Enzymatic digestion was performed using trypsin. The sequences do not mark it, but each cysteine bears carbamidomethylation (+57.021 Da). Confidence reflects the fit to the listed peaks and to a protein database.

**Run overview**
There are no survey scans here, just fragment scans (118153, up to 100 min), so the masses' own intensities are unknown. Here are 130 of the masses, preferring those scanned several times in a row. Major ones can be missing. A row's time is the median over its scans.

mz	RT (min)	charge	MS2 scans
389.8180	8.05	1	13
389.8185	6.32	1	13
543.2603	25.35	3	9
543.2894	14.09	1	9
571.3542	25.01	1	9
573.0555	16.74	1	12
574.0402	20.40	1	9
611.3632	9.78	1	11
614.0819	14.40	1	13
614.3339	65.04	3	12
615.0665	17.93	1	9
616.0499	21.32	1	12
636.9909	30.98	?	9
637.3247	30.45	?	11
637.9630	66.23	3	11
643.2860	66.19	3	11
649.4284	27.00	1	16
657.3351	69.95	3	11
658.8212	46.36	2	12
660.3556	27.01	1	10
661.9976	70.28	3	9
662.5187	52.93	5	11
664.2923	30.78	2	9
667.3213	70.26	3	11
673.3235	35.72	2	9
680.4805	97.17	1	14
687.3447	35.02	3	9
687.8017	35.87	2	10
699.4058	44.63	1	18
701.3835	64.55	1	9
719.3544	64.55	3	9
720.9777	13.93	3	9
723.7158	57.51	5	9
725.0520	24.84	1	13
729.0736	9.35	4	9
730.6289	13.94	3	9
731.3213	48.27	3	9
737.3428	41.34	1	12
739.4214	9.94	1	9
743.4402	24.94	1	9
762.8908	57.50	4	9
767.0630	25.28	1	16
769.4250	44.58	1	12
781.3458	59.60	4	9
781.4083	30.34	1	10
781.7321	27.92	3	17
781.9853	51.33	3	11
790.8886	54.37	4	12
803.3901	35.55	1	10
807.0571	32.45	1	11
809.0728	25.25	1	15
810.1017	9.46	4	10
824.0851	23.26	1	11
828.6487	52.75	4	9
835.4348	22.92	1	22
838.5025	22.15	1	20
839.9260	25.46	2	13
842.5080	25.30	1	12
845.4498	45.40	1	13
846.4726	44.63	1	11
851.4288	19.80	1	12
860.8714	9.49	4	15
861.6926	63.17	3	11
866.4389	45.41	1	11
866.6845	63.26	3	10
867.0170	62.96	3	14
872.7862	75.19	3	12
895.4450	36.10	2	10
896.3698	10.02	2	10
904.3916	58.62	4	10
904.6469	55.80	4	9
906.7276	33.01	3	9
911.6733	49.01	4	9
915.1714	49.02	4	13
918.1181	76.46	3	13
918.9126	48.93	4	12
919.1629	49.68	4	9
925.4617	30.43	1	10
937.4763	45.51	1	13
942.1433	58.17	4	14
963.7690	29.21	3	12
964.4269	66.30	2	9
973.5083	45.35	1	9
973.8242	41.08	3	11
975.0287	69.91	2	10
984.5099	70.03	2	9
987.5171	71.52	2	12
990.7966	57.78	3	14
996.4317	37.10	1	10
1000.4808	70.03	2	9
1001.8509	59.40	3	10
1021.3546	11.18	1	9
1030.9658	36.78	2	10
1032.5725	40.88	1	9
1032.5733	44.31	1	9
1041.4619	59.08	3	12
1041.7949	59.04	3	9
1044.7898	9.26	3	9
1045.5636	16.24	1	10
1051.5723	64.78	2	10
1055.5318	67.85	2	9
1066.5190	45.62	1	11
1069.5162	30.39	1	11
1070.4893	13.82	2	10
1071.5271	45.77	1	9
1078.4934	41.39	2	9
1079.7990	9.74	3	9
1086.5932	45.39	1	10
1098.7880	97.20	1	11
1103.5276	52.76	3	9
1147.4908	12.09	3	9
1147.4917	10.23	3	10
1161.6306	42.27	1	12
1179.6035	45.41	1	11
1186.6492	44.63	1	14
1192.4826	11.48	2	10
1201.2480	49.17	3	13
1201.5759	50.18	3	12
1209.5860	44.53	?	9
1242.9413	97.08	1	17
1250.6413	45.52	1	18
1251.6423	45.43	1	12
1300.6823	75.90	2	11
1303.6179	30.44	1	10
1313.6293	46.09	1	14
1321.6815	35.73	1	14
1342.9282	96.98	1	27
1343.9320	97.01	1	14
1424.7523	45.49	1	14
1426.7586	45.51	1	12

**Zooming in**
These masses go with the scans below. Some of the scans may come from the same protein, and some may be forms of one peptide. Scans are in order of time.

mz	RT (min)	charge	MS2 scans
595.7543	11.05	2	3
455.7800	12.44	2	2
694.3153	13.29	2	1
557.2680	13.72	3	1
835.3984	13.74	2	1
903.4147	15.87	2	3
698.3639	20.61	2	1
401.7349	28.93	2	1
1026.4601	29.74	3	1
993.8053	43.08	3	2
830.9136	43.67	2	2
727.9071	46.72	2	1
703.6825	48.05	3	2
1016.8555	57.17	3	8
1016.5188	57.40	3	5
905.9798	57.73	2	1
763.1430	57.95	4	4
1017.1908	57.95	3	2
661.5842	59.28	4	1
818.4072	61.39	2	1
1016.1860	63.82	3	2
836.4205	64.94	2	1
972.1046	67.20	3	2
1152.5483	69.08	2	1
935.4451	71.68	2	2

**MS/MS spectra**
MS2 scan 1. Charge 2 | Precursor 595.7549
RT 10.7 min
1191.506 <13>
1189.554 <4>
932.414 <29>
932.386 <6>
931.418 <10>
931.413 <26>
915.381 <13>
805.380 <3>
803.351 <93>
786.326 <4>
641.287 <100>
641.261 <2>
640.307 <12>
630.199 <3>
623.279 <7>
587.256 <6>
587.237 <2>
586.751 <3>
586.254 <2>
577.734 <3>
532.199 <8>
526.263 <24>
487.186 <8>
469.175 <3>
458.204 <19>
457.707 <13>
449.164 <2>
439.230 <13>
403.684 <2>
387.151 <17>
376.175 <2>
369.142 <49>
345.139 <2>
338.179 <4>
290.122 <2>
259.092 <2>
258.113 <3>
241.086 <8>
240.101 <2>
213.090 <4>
Marked peaks:
  241.086 b2-H2O
  259.092 b2
  338.179 y2
  369.142 b3-H2O
  387.151 b3
  439.230 y3
  457.707 y7-H2O²⁺
  526.263 y4
  532.199 b4-H2O
  586.751 parent-H2O²⁺
  587.237 parent-NH3²⁺
  623.279 y5-H2O
  641.287 y5
  915.381 y7-NH3
  932.414 y7
Peptide: EEQYN(deam)STYR
Reliability: 0.99
Close rivals: none

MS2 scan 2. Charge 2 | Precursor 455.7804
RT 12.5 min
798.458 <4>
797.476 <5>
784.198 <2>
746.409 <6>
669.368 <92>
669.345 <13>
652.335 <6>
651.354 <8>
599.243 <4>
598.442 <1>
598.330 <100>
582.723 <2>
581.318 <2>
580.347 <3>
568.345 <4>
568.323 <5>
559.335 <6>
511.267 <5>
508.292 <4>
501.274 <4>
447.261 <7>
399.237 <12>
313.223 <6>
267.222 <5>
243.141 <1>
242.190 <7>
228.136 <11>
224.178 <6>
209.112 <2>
Marked peaks:
  224.178 b2-H2O
  228.136 internal NL
  242.190 b2
  313.223 b3
  399.237 y7²⁺
  447.261 parent-NH3²⁺
  598.330 y5
  651.354 b6
  652.335 y6-NH3
  669.368 y6
  797.476 y7
Peptide: IKASHNLK
Reliability: 0.95
Close rivals: none

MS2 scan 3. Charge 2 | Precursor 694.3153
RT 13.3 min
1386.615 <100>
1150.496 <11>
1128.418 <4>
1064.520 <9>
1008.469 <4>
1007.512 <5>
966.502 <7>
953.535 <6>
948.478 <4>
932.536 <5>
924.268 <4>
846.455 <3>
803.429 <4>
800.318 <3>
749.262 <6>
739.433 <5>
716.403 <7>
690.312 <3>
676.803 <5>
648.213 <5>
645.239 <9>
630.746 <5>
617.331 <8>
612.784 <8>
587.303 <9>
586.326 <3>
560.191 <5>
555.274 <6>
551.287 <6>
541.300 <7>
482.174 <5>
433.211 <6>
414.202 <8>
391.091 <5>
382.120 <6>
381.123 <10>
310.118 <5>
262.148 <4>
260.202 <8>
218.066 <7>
Marked peaks:
  260.202 y2
  381.123 b3
  587.303 y5
  612.784 y10²⁺
  1007.512 y8
  1064.520 y9
  1128.418 b9
Peptide: YCGYEKPDDIK
Reliability: 0.99
Close rivals: none

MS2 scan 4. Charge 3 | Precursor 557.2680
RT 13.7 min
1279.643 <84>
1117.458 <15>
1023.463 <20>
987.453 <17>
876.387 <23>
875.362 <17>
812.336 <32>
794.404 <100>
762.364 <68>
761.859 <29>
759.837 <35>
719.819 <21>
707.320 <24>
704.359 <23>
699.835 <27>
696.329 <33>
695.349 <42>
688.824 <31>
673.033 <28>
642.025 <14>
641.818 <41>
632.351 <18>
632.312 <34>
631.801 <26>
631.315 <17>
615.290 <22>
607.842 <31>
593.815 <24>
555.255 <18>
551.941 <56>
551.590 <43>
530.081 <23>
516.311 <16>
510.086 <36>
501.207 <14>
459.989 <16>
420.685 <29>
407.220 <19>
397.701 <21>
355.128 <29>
Marked peaks:
  397.701 y6²⁺
  501.207 b4-H2O
  516.311 y4
  551.590 parent-NH3³⁺
  631.315 y10-H2O²⁺
  631.801 y10-NH3²⁺
  695.349 y11-H2O²⁺
  704.359 y11²⁺
  761.859 y12²⁺
  794.404 y6
  876.387 b7
  1023.463 y8
  1279.643 y10
Peptide: FDQQKNDYDQLQK
Reliability: 0.99
Close rivals: none

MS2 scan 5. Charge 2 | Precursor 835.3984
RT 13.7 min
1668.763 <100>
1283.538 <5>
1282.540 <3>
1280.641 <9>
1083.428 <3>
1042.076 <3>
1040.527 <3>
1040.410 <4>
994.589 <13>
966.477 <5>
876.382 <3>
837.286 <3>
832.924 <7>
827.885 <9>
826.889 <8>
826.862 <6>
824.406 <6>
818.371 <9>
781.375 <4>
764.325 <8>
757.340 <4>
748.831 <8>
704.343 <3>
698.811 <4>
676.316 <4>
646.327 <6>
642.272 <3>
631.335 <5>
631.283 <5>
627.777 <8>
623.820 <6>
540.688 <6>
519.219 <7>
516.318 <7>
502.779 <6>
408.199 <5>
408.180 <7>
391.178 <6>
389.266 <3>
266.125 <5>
The same neutral mass as scan 4, at another charge and at about the same time. Recurring here: that scan's b7, y4 and y11²⁺.
Marked peaks:
  516.318 y4
  519.219 b4
  631.335 y5
  704.343 y11²⁺
  826.889 parent-NH3²⁺
  876.382 b7
  1282.540 b10
Peptide: FDQQKNDYDQLQK
Reliability: 0.90
Close rivals: none

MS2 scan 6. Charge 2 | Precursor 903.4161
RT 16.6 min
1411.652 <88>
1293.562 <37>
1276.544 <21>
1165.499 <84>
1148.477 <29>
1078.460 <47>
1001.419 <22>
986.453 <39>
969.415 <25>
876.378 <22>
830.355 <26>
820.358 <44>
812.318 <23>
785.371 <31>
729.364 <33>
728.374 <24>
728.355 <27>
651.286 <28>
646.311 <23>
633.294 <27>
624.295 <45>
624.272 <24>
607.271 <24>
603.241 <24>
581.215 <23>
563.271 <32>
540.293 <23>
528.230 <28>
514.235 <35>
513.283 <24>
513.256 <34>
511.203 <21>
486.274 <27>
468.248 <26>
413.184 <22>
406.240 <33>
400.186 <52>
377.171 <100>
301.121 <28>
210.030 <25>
Marked peaks:
  377.171 y3
  400.186 b4
  563.271 y5
  624.295 b6-NH3
  728.355 b7
  785.371 b8
  820.358 y7
  969.415 b10-NH3
  986.453 b10
  1078.460 y10
  1148.477 y11-NH3
  1165.499 y11
  1276.544 y12-NH3
  1293.562 y12
  1411.652 b14-H2O
Peptide: VDNALQSGNSQESVTEQ
Reliability: 0.99
Close rivals: none

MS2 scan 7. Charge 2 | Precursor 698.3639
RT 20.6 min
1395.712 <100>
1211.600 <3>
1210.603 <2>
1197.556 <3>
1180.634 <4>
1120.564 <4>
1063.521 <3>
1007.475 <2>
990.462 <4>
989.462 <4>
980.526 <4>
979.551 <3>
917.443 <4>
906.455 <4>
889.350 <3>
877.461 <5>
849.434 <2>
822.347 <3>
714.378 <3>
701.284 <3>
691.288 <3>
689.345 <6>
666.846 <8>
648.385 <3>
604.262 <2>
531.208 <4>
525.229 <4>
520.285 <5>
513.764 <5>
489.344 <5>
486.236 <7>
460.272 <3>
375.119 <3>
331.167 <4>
Marked peaks:
  460.272 y4
  689.345 parent-H2O²⁺
  989.462 b10-H2O
  990.462 b10-NH3
  1007.475 b10
  1063.521 y10
  1120.564 b11
  1210.603 y11
  1211.600 y11 13C
  1395.712 parent
Peptide: GKFNTSDVSAIEK
Reliability: 0.85
Close rivals: none

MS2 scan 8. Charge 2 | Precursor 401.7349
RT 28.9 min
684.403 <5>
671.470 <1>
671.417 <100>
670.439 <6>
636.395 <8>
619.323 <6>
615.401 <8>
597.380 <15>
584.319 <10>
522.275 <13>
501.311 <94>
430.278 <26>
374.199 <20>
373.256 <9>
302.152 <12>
Marked peaks:
  302.152 b3
  373.256 y3
  430.278 y4
  501.311 y5
  671.417 y7
Peptide: MGIAGVVR
Reliability: 0.99
Close rivals: none

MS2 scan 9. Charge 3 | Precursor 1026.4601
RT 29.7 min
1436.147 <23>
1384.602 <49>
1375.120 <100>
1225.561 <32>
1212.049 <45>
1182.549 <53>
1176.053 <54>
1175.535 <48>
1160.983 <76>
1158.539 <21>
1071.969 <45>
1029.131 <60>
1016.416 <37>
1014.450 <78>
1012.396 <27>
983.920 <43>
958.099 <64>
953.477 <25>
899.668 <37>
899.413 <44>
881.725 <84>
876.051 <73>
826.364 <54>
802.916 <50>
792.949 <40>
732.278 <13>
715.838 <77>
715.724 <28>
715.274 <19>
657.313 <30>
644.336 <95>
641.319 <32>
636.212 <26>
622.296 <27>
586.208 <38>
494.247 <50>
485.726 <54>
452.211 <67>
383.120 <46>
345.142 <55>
Marked peaks:
  494.247 y5
  641.319 b6
  657.313 y6
  899.413 b9
  1158.539 y11-NH3
  1175.535 y11
  1225.561 b12-H2O
  1375.120 y26²⁺
  1436.147 b27²⁺
Peptide: VDNALQSGNSQESVTEQDSKDSTYSLSST
Reliability: 0.90
Close rivals: none

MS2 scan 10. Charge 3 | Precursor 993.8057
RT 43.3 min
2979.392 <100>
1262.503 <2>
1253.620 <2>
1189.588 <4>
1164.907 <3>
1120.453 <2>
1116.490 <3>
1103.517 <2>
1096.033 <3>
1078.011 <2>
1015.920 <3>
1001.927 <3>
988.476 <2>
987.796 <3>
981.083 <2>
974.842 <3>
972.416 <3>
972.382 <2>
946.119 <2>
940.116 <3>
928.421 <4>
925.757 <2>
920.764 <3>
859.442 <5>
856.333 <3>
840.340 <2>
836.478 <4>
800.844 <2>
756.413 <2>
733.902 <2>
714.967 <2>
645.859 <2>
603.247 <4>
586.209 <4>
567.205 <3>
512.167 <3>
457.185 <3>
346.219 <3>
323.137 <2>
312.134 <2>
Marked peaks:
  586.209 b6-NH3
  603.247 b6
  836.478 y8
  840.340 b16²⁺
  859.442 y16²⁺
  972.416 b18²⁺
  987.796 parent-H2O³⁺
  1015.920 b19²⁺
  1096.033 y20²⁺
  1253.620 y23²⁺
  1262.503 b12
  2979.392 parent
Peptide: SGNSQESVTEQDSKDSTYSLSSTLTLSK
Reliability: 0.90
Close rivals: none

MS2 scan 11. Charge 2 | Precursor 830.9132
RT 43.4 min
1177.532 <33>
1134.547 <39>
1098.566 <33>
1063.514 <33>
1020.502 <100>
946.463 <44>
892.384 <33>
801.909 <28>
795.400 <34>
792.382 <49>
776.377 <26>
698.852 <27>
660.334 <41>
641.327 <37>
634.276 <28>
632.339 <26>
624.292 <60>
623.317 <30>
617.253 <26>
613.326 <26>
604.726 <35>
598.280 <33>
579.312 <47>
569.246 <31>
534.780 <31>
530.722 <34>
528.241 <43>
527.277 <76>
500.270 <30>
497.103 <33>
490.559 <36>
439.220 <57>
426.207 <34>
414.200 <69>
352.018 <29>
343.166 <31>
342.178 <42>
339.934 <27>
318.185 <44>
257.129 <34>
Marked peaks:
  343.166 b3
  414.200 b4
  527.277 b5
  579.312 y5
  623.317 b6-H2O
  624.292 b6-NH3
  641.327 b6
  795.400 y7
  1020.502 y9
  1134.547 y10
Peptide: N(deam)QVALNPQN(deam)TVFDAK
Reliability: 0.55
Close rivals: NQ(deam)VALNPQN(deam)TVFDAK (confidence 0.15); N(deam)QVALNPQ(deam)NTVFDAK (confidence 0.10)

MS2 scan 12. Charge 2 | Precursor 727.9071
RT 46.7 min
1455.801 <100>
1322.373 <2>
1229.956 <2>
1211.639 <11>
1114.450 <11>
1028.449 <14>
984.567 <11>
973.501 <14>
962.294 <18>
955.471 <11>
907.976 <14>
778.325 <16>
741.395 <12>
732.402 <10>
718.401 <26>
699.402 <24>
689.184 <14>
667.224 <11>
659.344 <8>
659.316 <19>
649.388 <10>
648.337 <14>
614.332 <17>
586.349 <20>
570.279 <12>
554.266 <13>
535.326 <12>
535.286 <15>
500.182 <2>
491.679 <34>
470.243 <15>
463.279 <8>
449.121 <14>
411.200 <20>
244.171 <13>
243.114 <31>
Marked peaks:
  535.286 b10²⁺
  554.266 b5-H2O
  586.349 y6
  659.316 b6
  984.567 y10
  1211.639 b12
Peptide: HYGITSPISLAAPK
Reliability: 0.85
Close rivals: none

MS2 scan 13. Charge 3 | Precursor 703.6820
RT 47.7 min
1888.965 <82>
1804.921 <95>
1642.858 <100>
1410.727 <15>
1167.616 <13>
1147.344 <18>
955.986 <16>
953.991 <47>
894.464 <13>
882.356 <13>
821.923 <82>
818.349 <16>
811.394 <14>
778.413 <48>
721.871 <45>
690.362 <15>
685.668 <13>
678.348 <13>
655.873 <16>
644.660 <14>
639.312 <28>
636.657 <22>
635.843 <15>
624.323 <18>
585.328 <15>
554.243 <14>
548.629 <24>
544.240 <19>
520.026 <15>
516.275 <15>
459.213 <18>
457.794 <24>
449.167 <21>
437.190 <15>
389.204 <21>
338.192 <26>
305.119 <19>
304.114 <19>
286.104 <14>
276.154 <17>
Marked peaks:
  276.154 y2
  286.104 b3-H2O
  304.114 b3
  389.204 internal LSST
  449.167 b4-H2O
  554.243 y4
  678.348 y12²⁺
  721.871 y13²⁺
  778.413 y14²⁺
  821.923 y15²⁺
  894.464 y16-H2O²⁺
  953.991 y17²⁺
  1167.616 y10
  1642.858 y15
  1888.965 y17-H2O
Peptide: DSTYSLSSTLTLSKADYEK
Reliability: 0.99
Close rivals: none

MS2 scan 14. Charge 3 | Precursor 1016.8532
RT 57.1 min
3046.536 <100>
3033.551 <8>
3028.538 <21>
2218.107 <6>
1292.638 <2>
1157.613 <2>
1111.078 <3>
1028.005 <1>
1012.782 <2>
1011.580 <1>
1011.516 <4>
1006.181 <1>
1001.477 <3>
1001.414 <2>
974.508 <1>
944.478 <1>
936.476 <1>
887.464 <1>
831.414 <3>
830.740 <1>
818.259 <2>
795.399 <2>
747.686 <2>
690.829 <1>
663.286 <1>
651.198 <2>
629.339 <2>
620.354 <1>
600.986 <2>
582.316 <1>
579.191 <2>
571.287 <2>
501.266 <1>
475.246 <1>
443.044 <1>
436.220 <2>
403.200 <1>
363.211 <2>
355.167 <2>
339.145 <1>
Marked peaks:
  355.167 b3
  436.220 b4-H2O
  620.354 y5
  690.829 b12-NH3²⁺
  831.414 b7
  1001.477 b17²⁺
  1157.613 y20-NH3²⁺
  2218.107 y19
Peptide: EPQVYTLPPSREEMTKN(deam)QVSLTCLVK
Reliability: 0.45
Close rivals: none

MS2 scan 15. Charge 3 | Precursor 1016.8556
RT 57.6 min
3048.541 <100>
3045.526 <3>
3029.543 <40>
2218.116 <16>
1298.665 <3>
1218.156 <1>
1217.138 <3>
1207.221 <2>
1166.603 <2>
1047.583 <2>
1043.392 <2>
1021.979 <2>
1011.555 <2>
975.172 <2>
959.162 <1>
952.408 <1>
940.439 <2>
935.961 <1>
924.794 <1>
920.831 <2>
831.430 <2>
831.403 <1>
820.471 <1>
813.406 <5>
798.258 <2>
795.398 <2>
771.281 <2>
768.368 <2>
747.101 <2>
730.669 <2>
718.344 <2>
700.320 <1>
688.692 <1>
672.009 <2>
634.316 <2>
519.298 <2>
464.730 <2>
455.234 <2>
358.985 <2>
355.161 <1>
Marked peaks:
  355.161 b3
  519.298 y4
  700.320 b6-H2O
  718.344 b6
  813.406 b7-H2O
  820.471 y7
  831.430 b7
  1047.583 y9
  2218.116 y19
  3048.541 parent
Peptide: EPQVYTLPPSREEMTKN(deam)QVSLTCLVK
Reliability: 0.45
Close rivals: none

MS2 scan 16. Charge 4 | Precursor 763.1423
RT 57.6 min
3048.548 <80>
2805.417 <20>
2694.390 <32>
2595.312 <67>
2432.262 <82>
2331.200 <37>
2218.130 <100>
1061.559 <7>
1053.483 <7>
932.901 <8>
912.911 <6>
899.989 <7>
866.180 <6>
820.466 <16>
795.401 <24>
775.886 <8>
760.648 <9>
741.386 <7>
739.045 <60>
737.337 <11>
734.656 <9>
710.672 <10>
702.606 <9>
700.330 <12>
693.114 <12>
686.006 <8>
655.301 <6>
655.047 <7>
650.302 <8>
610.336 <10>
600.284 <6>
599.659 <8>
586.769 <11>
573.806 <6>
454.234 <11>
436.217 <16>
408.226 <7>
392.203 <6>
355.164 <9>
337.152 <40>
Marked peaks:
  337.152 b3-H2O
  355.164 b3
  436.217 b4-H2O
  454.234 b4
  700.330 b6-H2O
  710.672 b18³⁺
  820.466 y7
  2218.130 y19
  2331.200 y20
  2432.262 y21
  2595.312 y22
  2694.390 y23
  2805.417 y24-NH3
  3048.548 parent
Peptide: EPQVYTLPPSREEMTKN(deam)QVSLTCLVK selected as M+1
Reliability: 0.25
Close rivals: none

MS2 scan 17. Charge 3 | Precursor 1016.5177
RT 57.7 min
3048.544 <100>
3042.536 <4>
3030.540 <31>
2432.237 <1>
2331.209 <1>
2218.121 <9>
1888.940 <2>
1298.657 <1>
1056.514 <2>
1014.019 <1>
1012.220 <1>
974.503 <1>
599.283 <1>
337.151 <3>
Marked peaks:
  337.151 b3-H2O
  599.283 b5-H2O
  1056.514 b18-NH3²⁺
Peptide: EPQVYTLPPSREEMTKNQVSLTCLVK
Reliability: 0.60
Close rivals: none

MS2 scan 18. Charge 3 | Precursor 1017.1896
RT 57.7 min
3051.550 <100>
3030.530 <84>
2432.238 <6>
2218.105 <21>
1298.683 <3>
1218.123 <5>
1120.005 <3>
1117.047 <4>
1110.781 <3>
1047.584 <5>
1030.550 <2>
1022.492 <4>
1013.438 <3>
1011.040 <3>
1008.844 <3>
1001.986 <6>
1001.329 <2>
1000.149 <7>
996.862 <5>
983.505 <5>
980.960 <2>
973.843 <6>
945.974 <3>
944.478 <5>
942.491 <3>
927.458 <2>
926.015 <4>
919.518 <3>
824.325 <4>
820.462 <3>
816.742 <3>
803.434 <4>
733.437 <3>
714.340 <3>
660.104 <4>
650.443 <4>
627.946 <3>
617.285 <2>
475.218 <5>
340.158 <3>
Marked peaks:
  617.285 b5
  733.437 y6
  803.434 y7-NH3
  820.462 y7
  919.518 y8
  1030.550 y9-NH3
  1047.584 y9
  2218.105 y19
  2432.238 y21
Peptide: EPQVYTLPPSREEMTKN(deam)QVSLTCLVK selected as M+1
Reliability: 0.55
Close rivals: none

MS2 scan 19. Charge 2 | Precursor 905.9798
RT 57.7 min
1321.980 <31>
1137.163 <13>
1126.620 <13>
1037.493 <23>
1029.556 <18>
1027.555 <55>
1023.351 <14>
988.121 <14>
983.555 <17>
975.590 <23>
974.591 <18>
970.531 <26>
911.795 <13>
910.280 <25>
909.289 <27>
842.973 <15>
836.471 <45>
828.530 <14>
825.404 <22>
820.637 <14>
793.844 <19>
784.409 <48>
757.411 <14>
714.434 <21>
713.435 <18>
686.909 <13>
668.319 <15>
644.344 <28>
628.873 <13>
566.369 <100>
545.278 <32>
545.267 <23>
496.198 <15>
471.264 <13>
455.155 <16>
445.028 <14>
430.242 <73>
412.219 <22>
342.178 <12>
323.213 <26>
Marked peaks:
  430.242 y4
  545.267 y5
  644.344 y6
  757.411 y7
  784.409 b8
  970.531 y9
  1027.555 y10
  1126.620 y11
Peptide: LCSGPGIVGNVLVDPSAR
Reliability: 0.90
Close rivals: none

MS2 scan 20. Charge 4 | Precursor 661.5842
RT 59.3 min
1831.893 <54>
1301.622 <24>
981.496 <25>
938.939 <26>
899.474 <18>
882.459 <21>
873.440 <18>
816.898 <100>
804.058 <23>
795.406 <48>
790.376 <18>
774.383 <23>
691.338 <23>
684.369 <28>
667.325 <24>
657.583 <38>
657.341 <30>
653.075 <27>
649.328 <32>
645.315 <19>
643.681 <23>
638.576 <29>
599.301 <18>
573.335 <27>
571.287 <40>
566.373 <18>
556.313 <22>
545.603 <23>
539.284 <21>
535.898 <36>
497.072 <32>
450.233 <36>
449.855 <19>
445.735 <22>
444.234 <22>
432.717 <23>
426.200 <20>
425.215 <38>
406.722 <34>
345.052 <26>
Marked peaks:
  425.215 b4-H2O
  426.200 b4-NH3
  539.284 b5-NH3
  556.313 b5
  657.341 parent-NH3⁴⁺
  684.369 b6
  795.406 b7-NH3
  899.474 b8
  1831.893 y17
Peptide: QISNLQQSISDAEQRGENALKDAK
Reliability: 0.35
Close rivals: none

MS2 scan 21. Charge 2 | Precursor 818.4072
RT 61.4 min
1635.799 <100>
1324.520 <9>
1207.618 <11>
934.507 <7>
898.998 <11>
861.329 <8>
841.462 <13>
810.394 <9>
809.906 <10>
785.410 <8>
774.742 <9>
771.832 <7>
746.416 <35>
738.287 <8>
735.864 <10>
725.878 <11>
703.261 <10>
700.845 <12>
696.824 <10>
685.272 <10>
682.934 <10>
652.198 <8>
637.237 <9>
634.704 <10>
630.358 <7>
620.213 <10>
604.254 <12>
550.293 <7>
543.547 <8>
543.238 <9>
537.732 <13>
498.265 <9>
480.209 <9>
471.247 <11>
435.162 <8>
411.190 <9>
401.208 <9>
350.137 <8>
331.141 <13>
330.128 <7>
Marked peaks:
  330.128 b3
  411.190 b4-H2O
  543.238 b5
  550.293 y4
  746.416 y6
  1635.799 parent
Peptide: VN(deam)DVNEFAPVFVER
Reliability: 0.85
Close rivals: none

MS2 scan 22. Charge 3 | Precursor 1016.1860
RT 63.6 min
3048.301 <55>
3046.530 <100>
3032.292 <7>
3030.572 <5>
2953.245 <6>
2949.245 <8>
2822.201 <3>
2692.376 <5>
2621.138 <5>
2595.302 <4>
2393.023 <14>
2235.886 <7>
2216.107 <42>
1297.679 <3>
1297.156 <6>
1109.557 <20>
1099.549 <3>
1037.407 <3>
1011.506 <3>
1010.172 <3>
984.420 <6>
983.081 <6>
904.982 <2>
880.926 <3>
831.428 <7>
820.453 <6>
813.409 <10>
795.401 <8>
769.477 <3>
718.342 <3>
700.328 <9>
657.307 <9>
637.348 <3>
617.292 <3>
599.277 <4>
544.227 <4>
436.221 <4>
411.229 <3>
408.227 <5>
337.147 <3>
Marked peaks:
  436.221 b4-H2O
  599.277 internal PSREE
  617.292 b5
  700.328 b6-H2O
  718.342 b6
  813.409 b7-H2O
  831.428 b7
  880.926 y15-H2O²⁺
  1010.172 parent-H2O³⁺
  1011.506 y17²⁺
  1099.549 y19-H2O²⁺
  1297.156 y22²⁺
  2216.107 y19
  2692.376 y23
  3046.530 parent
Peptide: EPQVYTLPPSREEM(ox)TKN(-nh3)QVSLTCLVK
Reliability: 0.25
Close rivals: EPQVYTLPPSREEM(ox)TKNQ(-nh3)VSLTCLVK (confidence 0.10)

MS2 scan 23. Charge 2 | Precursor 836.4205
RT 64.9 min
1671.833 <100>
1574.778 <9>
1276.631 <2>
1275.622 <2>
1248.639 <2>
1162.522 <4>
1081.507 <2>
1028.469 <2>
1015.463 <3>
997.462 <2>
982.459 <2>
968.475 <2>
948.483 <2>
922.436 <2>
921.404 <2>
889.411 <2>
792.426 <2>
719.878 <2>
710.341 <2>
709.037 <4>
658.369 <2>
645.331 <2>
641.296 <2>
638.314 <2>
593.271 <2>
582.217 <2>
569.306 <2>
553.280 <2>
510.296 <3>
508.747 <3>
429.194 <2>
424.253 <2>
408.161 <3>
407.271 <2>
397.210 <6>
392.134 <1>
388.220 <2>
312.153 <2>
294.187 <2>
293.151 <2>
Marked peaks:
  294.187 b3
  397.210 y3
  407.271 b4
  510.296 y4
  948.483 y8
  997.462 b10-H2O
  1015.463 b10
  1162.522 b11
  1275.622 b12
  1276.631 b12 13C
  1574.778 y14
  1671.833 parent
Peptide: PPVLDSDGSFFLYSK
Reliability: 0.99
Close rivals: none

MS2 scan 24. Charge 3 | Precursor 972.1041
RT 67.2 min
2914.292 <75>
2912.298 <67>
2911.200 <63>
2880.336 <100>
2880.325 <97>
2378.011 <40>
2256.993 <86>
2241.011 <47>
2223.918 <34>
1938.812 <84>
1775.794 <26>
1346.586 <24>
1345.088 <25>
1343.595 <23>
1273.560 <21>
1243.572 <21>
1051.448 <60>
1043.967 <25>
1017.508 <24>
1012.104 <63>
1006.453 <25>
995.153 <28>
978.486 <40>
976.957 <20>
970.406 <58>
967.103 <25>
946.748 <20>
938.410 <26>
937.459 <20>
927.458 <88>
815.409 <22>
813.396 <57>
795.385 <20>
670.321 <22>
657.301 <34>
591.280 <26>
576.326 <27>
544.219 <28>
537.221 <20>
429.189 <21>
Marked peaks:
  591.280 b10-H2O²⁺
  795.385 b13²⁺
  970.406 b8
  2912.298 parent
Peptide: FCEAEFSVKTRPHWCCTRQGEAR selected as M+2
Reliability: 0.30
Close rivals: FCEAEFSVKTRPHWCCTRQ(deam)GEAR selected as M+1 (confidence 0.25)

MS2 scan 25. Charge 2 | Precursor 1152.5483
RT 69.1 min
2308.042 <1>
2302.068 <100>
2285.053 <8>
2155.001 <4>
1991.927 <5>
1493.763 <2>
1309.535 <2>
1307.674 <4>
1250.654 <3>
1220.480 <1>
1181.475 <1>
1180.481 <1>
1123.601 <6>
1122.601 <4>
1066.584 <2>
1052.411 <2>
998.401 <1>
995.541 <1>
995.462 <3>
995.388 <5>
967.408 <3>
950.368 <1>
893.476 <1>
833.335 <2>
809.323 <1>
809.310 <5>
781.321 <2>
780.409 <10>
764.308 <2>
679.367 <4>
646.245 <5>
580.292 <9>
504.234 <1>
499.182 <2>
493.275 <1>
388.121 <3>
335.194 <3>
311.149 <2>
Marked peaks:
  335.194 y3
  1123.601 y9
  1180.481 b10
  1181.475 b10 13C
  1309.535 b11
Peptide: RQNGTEDESYEYRPRSSTK selected as M+1
Reliability: 0.60
Close rivals: none

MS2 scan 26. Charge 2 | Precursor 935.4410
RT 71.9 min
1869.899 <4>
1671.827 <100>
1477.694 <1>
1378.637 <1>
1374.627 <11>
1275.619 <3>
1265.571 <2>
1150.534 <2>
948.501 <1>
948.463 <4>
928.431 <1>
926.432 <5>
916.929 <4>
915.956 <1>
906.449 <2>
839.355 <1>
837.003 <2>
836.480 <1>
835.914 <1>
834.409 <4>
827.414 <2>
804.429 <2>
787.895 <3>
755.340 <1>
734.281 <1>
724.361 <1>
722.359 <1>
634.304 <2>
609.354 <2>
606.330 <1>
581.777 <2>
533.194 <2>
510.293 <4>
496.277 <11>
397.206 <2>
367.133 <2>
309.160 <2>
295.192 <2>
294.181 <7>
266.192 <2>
Marked peaks:
  634.304 y6
  804.429 y8
  1275.619 y13
  1477.694 y15
Peptide: M(ox)LEMAQANSAGISDAVSR selected as M+3
Reliability: 0.45
Close rivals: MLEM(ox)AQANSAGISDAVSR selected as M+3 (confidence 0.10)

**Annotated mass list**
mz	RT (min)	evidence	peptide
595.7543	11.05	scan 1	EEQYN(deam)STYR
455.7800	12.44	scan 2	IKASHNLK
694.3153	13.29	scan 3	YCGYEKPDDIK
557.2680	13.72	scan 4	FDQQKNDYDQLQK
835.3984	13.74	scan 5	FDQQKNDYDQLQK
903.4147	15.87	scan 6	VDNALQSGNSQESVTEQ
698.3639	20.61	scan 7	GKFNTSDVSAIEK
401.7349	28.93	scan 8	MGIAGVVR
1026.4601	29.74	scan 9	VDNALQSGNSQESVTEQDSKDSTYSLSST
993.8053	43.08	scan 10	SGNSQESVTEQDSKDSTYSLSSTLTLSK
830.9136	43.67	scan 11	N(deam)QVALNPQN(deam)TVFDAK (uncertain)
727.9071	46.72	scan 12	HYGITSPISLAAPK
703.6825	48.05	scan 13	DSTYSLSSTLTLSKADYEK
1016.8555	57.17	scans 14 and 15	EPQVYTLPPSREEMTKN(deam)QVSLTCLVK (only a guess)
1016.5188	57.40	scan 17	EPQVYTLPPSREEMTKNQVSLTCLVK (uncertain)
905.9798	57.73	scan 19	LCSGPGIVGNVLVDPSAR
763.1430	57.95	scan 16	EPQVYTLPPSREEMTKN(deam)QVSLTCLVK selected as M+1 (only a guess)
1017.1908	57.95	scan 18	EPQVYTLPPSREEMTKN(deam)QVSLTCLVK selected as M+1 (uncertain)
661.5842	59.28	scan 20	QISNLQQSISDAEQRGENALKDAK (only a guess)
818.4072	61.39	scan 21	VN(deam)DVNEFAPVFVER
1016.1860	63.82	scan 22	EPQVYTLPPSREEM(ox)TKN(-nh3)QVSLTCLVK (only a guess)
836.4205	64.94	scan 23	PPVLDSDGSFFLYSK
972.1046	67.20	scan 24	FCEAEFSVKTRPHWCCTRQGEAR selected as M+2 (only a guess)
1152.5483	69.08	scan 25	RQNGTEDESYEYRPRSSTK selected as M+1 (uncertain)
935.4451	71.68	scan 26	M(ox)LEMAQANSAGISDAVSR selected as M+3 (only a guess)